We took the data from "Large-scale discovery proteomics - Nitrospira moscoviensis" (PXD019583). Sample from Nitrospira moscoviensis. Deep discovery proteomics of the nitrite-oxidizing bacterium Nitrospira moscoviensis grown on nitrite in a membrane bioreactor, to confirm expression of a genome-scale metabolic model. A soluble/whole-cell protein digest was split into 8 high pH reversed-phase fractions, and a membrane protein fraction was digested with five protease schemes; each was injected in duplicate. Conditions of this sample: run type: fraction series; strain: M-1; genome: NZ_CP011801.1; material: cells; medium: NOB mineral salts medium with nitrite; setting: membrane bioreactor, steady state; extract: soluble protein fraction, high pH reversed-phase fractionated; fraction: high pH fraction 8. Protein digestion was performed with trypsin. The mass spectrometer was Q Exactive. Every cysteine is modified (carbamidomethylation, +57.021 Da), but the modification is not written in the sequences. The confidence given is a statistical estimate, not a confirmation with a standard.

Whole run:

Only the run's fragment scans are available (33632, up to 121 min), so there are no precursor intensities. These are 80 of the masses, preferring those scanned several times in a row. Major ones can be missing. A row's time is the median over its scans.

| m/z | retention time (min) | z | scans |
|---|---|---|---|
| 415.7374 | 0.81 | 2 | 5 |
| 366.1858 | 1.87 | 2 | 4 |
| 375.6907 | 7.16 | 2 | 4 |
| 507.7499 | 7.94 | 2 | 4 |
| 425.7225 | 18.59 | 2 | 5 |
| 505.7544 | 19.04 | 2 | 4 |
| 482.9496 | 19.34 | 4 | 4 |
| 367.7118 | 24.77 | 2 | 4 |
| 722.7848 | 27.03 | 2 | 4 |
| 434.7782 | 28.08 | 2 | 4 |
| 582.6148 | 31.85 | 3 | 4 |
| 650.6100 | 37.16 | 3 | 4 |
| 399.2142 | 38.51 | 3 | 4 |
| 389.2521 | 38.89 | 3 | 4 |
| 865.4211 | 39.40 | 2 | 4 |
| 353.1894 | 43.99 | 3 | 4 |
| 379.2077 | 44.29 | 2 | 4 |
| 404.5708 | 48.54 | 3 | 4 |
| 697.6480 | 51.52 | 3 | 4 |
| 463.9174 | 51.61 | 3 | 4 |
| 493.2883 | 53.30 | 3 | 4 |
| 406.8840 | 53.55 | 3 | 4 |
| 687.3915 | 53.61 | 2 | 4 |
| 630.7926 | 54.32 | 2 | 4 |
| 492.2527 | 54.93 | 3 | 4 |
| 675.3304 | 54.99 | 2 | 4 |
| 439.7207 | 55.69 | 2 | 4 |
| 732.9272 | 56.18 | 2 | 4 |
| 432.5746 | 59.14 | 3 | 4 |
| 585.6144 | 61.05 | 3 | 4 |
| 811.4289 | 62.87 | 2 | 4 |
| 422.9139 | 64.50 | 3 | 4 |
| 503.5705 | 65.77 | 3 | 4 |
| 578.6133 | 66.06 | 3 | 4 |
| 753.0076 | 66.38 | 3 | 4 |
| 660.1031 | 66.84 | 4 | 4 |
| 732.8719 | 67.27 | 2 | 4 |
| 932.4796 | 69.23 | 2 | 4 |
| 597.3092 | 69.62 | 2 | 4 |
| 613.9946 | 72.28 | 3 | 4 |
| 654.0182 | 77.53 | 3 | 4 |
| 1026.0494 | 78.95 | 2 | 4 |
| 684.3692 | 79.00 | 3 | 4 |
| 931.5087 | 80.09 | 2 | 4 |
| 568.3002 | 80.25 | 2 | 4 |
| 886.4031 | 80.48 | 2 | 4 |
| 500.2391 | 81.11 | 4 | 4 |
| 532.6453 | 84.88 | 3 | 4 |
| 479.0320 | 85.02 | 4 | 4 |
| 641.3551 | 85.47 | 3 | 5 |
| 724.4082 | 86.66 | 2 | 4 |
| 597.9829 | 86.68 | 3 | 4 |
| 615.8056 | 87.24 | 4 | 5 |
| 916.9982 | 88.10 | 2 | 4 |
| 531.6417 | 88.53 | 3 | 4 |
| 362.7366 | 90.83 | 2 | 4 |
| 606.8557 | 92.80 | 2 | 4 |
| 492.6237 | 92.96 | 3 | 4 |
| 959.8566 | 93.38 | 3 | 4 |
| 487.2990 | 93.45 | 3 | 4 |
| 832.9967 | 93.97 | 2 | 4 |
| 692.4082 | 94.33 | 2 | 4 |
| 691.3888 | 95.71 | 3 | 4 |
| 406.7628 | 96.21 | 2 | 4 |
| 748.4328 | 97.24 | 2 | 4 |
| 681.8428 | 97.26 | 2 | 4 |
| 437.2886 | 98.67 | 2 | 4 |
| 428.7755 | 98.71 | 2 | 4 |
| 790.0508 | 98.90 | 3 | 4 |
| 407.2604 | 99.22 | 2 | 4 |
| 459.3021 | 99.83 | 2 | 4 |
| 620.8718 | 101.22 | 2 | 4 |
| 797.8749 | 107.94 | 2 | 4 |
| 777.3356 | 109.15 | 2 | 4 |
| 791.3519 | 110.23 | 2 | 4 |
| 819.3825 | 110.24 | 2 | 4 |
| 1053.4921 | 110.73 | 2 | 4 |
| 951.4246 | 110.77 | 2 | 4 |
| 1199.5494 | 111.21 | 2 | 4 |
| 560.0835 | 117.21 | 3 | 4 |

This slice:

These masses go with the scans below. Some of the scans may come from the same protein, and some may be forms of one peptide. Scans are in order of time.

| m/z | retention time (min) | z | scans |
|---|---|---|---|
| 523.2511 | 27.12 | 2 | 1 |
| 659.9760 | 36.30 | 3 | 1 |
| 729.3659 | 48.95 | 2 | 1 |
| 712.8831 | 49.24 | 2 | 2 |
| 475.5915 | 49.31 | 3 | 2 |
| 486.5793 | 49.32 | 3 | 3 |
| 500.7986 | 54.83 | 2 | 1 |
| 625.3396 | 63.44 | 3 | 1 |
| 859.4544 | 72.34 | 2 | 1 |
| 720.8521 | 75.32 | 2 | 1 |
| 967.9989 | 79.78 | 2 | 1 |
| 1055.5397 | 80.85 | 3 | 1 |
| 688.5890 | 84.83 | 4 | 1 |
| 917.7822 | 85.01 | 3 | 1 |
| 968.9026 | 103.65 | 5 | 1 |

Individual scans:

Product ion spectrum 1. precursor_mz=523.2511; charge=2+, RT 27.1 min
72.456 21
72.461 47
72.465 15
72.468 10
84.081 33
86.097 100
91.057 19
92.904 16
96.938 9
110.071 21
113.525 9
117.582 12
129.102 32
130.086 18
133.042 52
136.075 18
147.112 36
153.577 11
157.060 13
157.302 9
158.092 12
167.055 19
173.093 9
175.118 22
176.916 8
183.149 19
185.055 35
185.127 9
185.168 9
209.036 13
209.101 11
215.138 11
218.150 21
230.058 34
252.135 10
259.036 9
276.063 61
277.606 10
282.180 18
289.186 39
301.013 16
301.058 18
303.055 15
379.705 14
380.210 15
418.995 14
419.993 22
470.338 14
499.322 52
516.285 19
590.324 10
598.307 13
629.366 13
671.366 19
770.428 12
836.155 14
Assignment: CDVGDPIAAK, secure
Source protein: 3-oxoacyl-(Acyl-carrier-protein) reductase (fabG, A0A0K2GHN6)
Assigned peaks: 84.081 is K-17 immonium, 86.097 is L/I immonium, 129.102 is y1-18, 130.086 is y1-17, 133.042 is a1, 147.112 is y1, 218.150 is y2, 276.063 is b2, 282.180 is int(PIA), 289.186 is y3, 499.322 is y5, 671.366 is y7

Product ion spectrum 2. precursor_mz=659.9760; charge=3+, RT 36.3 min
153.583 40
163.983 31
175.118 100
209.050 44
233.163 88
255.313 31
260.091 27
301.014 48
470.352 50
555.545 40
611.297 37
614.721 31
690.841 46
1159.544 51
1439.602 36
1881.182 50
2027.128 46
Assignment: no peptide assigned

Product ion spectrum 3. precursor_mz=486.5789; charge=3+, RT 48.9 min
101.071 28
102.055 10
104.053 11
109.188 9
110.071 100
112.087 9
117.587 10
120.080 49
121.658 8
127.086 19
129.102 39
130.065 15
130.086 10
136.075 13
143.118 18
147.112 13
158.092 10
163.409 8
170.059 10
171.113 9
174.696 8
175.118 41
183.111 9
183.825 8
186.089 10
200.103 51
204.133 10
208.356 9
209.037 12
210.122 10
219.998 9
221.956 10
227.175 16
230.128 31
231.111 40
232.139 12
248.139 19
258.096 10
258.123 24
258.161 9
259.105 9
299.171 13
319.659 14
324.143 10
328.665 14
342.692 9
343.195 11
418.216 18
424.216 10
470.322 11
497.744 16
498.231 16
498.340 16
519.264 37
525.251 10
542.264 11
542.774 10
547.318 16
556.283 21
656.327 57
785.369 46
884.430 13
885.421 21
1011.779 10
Assignment: QFVAQVEHTWGR, secure
Source protein: 3-oxoacyl-(Acyl-carrier-protein) reductase (fabG, A0A0K2GHN6)
Assigned peaks: 101.071 is a1, 102.055 is E immonium, 110.071 is H immonium, 112.087 is R-17 immonium, 120.080 is F immonium, 143.118 is int(VA-28), 158.092 is y1-17, 171.113 is int(VA), 175.118 is y1, 200.103 is int(AQ), 232.139 is y2, 248.139 is a2, 258.123 is b2-18, 259.105 is b2-17, 299.171 is int(VAQ), 319.659 is y5-18^2+, 328.665 is y5^2+, 418.216 is y3, 497.744 is y8-18^2+, 498.231 is y8-17^2+, 519.264 is y4, 542.264 is y9^2+, 556.283 is b5-18, 656.327 is y5, 785.369 is y6, 884.430 is y7

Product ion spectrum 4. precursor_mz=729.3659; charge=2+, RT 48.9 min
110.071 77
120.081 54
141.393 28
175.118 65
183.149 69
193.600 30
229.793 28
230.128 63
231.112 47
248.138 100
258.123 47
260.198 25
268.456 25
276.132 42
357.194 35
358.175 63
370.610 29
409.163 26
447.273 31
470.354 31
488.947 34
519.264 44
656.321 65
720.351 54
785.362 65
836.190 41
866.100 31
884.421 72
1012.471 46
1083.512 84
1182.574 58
The same neutral mass as scan 3, at another charge and at about the same time. The peaks in common include that scan's y1, y4, y5, y6 and y7.
Assignment: QFVAQVEHTWGR, secure
Source protein: 3-oxoacyl-(Acyl-carrier-protein) reductase (fabG, A0A0K2GHN6)
Assigned peaks: 110.071 is H immonium, 120.081 is F immonium, 175.118 is y1, 248.138 is a2, 258.123 is b2-18, 276.132 is b2, 357.194 is b3-18, 358.175 is b3-17, 519.264 is y4, 656.321 is y5, 720.351 is precursor-18^2+, 785.362 is y6, 884.421 is y7, 1083.512 is y9, 1182.574 is y10

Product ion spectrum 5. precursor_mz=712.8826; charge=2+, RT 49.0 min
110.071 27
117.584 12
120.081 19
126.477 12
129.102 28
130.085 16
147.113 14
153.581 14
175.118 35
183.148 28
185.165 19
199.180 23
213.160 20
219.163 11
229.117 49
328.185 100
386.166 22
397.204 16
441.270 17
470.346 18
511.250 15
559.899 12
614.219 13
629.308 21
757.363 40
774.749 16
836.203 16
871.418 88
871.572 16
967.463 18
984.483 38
Assignment: IDVLINGAGPYHR, secure
Source protein: 3-oxoacyl-(Acyl-carrier-protein) reductase (fabG, A0A0K2GHN6)
Assigned peaks: 110.071 is H immonium, 175.118 is y1, 185.165 is int(VL-28), 213.160 is int(VL), 229.117 is b2, 328.185 is b3, 441.270 is b4, 629.308 is y5, 757.363 is y7, 871.418 is y8, 967.463 is y9-17, 984.483 is y9

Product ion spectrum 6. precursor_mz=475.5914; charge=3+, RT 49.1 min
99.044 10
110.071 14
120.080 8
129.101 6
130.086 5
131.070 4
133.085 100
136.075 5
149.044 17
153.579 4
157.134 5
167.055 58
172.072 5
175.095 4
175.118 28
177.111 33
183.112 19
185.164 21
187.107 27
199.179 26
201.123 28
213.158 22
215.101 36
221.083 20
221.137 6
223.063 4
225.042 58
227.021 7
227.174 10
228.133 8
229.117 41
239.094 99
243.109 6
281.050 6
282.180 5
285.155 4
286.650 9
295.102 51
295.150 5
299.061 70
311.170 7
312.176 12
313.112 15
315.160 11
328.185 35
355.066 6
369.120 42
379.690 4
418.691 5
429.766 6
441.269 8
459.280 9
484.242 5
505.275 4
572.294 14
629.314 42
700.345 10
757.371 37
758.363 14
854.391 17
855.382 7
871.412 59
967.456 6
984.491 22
The same neutral mass as scan 5, in a different charge state and at about the same time. Shared peaks include that scan's b2, b3, b4, y1, y5, y7, y8 and y9.
Assignment: IDVLINGAGPYHR, secure
Source protein: 3-oxoacyl-(Acyl-carrier-protein) reductase (fabG, A0A0K2GHN6)
Assigned peaks: 110.071 is H immonium, 136.075 is Y immonium, 175.118 is y1, 201.123 is a2, 229.117 is b2, 243.109 is int(NGA), 285.155 is int(ING), 286.650 is y4^2+, 295.150 is y2-17, 312.176 is y2, 315.160 is y5^2+, 328.185 is b3, 441.269 is b4, 484.242 is y9-17^2+, 572.294 is y4, 629.314 is y5, 700.345 is y6, 757.371 is y7, 854.391 is y8-17, 871.412 is y8, 984.491 is y9

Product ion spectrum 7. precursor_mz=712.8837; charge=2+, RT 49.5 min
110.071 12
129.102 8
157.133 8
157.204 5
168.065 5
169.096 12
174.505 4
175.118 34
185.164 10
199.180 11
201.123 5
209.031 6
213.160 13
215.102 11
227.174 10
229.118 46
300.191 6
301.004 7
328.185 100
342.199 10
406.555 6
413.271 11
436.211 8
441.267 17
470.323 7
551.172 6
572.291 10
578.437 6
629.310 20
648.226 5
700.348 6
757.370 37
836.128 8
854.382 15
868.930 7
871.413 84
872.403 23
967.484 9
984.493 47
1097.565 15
Same neutral mass as scan 6, in a different charge state and at about the same time. Recurring here: that scan's b4, y1, y4, y5, y6, y7, y8 and y9.
Assignment: IDVLINGAGPYHR, secure
Source protein: 3-oxoacyl-(Acyl-carrier-protein) reductase (fabG, A0A0K2GHN6)
Assigned peaks: 110.071 is H immonium, 175.118 is y1, 185.164 is int(VL-28), 199.180 is int(LI-28), 201.123 is a2, 213.160 is int(VL), 215.102 is int(DV), 227.174 is int(LI), 229.118 is b2, 300.191 is a3, 328.185 is b3, 413.271 is a4, 436.211 is y8^2+, 441.267 is b4, 572.291 is y4, 629.310 is y5, 700.348 is y6, 757.370 is y7, 854.382 is y8-17, 871.413 is y8, 984.493 is y9

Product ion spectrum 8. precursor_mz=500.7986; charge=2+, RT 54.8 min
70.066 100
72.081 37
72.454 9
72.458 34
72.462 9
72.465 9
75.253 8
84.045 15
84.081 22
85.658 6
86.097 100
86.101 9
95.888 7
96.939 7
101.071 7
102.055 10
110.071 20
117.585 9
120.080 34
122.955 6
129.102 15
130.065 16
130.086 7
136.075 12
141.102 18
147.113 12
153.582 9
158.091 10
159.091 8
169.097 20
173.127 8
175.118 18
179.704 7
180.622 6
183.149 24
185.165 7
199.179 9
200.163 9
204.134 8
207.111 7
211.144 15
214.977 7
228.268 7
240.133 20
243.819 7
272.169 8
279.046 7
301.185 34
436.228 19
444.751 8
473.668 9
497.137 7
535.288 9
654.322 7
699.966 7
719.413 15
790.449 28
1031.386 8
Assignment: LPAALVFNR, secure
Source protein: Vitamin B12-dependent ribonucleotide reductase (nrdZ, A0A0K2GB93)
Assigned peaks: 70.066 is P immonium, 72.081 is V immonium, 86.097 is L/I immonium, 120.080 is F immonium, 141.102 is int(PA-28), 158.091 is y1-17, 169.097 is int(PA), 175.118 is y1, 183.149 is a2, 211.144 is b2, 240.133 is int(PAA), 436.228 is y3, 719.413 is y6, 790.449 is y7

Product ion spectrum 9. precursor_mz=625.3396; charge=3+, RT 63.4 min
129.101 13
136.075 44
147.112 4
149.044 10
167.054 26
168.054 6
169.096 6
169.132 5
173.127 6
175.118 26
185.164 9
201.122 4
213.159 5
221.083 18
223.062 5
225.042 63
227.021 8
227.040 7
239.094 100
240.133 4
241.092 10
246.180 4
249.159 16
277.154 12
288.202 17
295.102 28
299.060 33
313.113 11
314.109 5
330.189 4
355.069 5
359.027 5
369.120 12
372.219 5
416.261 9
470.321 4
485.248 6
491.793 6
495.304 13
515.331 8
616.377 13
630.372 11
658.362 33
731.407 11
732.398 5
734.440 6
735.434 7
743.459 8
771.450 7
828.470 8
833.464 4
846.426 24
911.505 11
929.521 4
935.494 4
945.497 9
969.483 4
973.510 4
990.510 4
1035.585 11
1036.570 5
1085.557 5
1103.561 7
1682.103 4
Assignment: RIPAGYIGTVDDTVAAVR, secure
Source protein: 3-oxoacyl-(Acyl-carrier-protein) reductase (fabG, A0A0K2GHN6)
Assigned peaks: 136.075 is Y immonium, 175.118 is y1, 416.261 is y4, 495.304 is b5, 515.331 is y5, 616.377 is y6, 630.372 is a6, 658.362 is b6, 731.407 is y7, 743.459 is a7, 771.450 is b7, 828.470 is b8, 846.426 is y8, 911.505 is b9-18, 929.521 is b9, 945.497 is y9, 1085.557 is y11-18, 1103.561 is y11

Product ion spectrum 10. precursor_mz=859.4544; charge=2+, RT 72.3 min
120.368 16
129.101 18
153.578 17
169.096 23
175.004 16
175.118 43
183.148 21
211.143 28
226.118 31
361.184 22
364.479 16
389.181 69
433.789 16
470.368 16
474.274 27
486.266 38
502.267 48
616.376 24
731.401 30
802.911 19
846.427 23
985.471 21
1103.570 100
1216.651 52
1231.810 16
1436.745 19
Compared with scan 9, this peptide measures about 156.10 Da lighter. Recurring here: that scan's y1, y6, y7, y8 and y11. Moved by the same mass: scan 9's b6 to 502.267 (b5 here).
Assignment: IPAGYIGTVDDTVAAVR, secure
Source protein: 3-oxoacyl-(Acyl-carrier-protein) reductase (fabG, A0A0K2GHN6)
Assigned peaks: 169.096 is int(PA), 175.118 is y1, 183.148 is a2, 211.143 is b2, 226.118 is int(PAG), 389.181 is int(PAGY), 502.267 is b5, 616.376 is y6, 731.401 is y7, 802.911 is y16^2+, 846.427 is y8, 1103.570 is y11, 1216.651 is y12, 1436.745 is y14

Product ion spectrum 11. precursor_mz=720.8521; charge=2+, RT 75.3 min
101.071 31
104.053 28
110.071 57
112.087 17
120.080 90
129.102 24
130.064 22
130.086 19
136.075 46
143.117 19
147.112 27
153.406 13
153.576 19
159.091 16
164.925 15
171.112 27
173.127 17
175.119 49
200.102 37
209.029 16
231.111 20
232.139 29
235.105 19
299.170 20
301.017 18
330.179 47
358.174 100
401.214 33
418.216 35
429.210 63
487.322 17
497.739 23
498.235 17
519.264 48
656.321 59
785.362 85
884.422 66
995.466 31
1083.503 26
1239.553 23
Relative to scan 3, this peptide measures about 17.03 Da lighter. Recurring here: scan 3's y1, y2, y3, y4, y5 and y6.
Assignment: (-17.03)-QFVAQVEHTWGR, secure
Source protein: 3-oxoacyl-(Acyl-carrier-protein) reductase (fabG, A0A0K2GHN6)
Assigned peaks: 101.071 is Q immonium, 110.071 is H immonium, 112.087 is R-17 immonium, 120.080 is F immonium, 143.117 is int(VA-28), 159.091 is W immonium, 171.112 is int(VA), 175.119 is y1, 200.102 is int(AQ), 231.111 is a2, 232.139 is y2, 299.170 is int(VAQ), 330.179 is a3, 358.174 is b3, 401.214 is a4, 418.216 is y3, 429.210 is b4, 497.739 is y8-18^2+, 498.235 is y8-17^2+, 519.264 is y4, 656.321 is y5, 785.362 is y6, 995.466 is y8-17

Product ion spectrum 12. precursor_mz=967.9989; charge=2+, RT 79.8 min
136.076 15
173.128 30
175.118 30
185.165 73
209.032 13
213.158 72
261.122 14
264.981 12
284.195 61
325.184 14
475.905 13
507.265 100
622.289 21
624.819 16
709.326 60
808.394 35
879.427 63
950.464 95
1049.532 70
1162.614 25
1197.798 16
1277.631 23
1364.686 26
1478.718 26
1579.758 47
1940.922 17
Assignment: no peptide assigned

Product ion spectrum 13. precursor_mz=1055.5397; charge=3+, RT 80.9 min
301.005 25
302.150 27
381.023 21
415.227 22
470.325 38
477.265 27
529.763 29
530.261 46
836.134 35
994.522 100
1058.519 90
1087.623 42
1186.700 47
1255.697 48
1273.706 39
Assignment: LLAPHGITVNAVSPGFIDSGSAPPEELAGM(+15.99)AK at M+2, uncertain
Source protein: 3-oxoacyl-(Acyl-carrier-protein) reductase (fabG, A0A0K2GHN6), if the peptide is right
Assigned peaks: 302.150 is int(PGF), 529.763 is y10^2+, 530.261 is int(PGFID), 994.522 is y10-64, 1058.519 is y10, 1087.623 is b11, 1186.700 is b12

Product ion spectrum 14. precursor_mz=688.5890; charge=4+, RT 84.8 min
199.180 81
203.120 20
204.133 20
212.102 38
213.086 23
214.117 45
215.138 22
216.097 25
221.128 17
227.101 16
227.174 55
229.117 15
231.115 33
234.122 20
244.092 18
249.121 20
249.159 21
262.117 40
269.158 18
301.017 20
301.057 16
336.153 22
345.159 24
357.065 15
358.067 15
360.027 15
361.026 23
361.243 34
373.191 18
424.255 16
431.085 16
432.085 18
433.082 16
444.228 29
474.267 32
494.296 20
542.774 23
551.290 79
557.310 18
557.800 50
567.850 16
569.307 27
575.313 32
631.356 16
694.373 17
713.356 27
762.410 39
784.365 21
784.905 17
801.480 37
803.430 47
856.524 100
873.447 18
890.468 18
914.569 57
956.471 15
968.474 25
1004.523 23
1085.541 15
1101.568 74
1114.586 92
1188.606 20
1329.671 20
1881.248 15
Assignment: IITFSMANADQMVSQPDVTAHYIAK, probable
Source protein: 3-oxoacyl-(Acyl-carrier-protein) reductase (fabG, A0A0K2GHN6)
Assigned peaks: 199.180 is a2, 227.174 is b2, 336.153 is int(TFS), 494.296 is y4, 557.800 is y10^2+, 631.356 is y5, 803.430 is y7, 1114.586 is y10, 1329.671 is y12

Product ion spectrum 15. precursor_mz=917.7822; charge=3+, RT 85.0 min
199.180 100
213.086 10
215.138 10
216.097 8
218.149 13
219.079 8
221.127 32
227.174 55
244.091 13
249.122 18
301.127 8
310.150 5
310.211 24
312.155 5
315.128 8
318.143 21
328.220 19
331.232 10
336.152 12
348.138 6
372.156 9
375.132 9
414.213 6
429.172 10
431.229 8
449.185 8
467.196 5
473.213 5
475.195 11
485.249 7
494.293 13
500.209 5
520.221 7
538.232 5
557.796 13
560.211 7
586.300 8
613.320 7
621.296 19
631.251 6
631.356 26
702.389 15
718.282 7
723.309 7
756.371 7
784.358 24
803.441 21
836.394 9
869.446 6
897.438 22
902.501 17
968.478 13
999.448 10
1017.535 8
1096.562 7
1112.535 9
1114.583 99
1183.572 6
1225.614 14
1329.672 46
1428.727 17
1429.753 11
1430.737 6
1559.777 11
Same neutral mass as scan 14, in a different charge state and at about the same time. The peaks in common include scan 14's b2, y4, y5, y7, y10, y10^2+ and y12.
Assignment: IITFSMANADQMVSQPDVTAHYIAK, secure
Source protein: 3-oxoacyl-(Acyl-carrier-protein) reductase (fabG, A0A0K2GHN6)
Assigned peaks: 199.180 is a2, 213.086 is int(PD), 215.138 is int(IT), 216.097 is int(SQ), 218.149 is y2, 219.079 is int(SM), 221.127 is int(TF-28), 227.174 is b2, 244.091 is int(DQ), 249.122 is int(TF), 301.127 is int(HY), 310.150 is int(TAH), 310.211 is b3-18, 312.155 is int(PDV), 315.128 is int(ADQ), 318.143 is int(TFS-18), 328.220 is b3, 331.232 is y3, 336.152 is int(TFS), 375.132 is int(DQM), 414.213 is int(HYI), 429.172 is int(NADQ), 467.196 is int(TFSM), 473.213 is int(TAHY), 485.249 is int(AHYI), 494.293 is y4, 557.796 is y10^2+, 613.320 is y11-17^2+, 621.296 is int(PDVTAH), 631.356 is y5, 702.389 is y6, 803.441 is y7, 902.501 is y8, 1017.535 is y9, 1096.562 is y10-18, 1114.583 is y10, 1225.614 is y11-17, 1329.672 is y12, 1428.727 is y13, 1559.777 is y14

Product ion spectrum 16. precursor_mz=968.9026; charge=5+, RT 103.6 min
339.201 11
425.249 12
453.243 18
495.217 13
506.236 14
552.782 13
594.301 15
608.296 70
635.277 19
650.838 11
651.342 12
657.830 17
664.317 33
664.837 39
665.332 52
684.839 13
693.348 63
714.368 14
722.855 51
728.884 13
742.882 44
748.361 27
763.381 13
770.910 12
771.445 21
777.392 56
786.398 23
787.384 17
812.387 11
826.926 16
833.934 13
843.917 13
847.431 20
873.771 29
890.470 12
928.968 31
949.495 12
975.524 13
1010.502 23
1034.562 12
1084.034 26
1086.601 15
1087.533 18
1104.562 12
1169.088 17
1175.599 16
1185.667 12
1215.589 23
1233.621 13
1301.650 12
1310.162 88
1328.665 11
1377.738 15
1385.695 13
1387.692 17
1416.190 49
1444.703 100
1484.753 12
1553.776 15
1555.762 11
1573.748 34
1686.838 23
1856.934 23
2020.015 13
Assignment: no reliable match

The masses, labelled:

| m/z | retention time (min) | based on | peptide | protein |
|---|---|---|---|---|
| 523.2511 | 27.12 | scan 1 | CDVGDPIAAK | fabG |
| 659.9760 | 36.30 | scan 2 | not assigned | - |
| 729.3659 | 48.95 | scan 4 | QFVAQVEHTWGR | fabG |
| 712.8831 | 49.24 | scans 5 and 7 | IDVLINGAGPYHR | fabG |
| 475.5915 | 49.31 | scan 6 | IDVLINGAGPYHR | fabG |
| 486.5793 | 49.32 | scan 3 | QFVAQVEHTWGR | fabG |
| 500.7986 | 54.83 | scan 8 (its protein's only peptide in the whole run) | LPAALVFNR | nrdZ (rests on one peptide) |
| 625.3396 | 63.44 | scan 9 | RIPAGYIGTVDDTVAAVR | fabG |
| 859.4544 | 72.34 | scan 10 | IPAGYIGTVDDTVAAVR | fabG |
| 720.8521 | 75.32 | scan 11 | (-17.03)-QFVAQVEHTWGR | fabG |
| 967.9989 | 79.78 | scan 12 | not assigned | - |
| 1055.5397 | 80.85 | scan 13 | LLAPHGITVNAVSPGFIDSGSAPPEELAGM(+15.99)AK at M+2 (uncertain) | fabG, if the peptide is right |
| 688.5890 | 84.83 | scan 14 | IITFSMANADQMVSQPDVTAHYIAK | fabG |
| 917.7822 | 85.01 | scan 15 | IITFSMANADQMVSQPDVTAHYIAK | fabG |
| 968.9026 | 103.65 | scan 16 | not assigned | - |

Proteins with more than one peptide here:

- Scans 1, 3, 4, 5, 6, 7, 9, 10, 11, 14 and 15: 6 peptides of 3-oxoacyl-(Acyl-carrier-protein) reductase (fabG, A0A0K2GHN6). These scans cover residues 60-94, 135-159 and 204-221 of its 244 residues. Scan 13 may belong here too.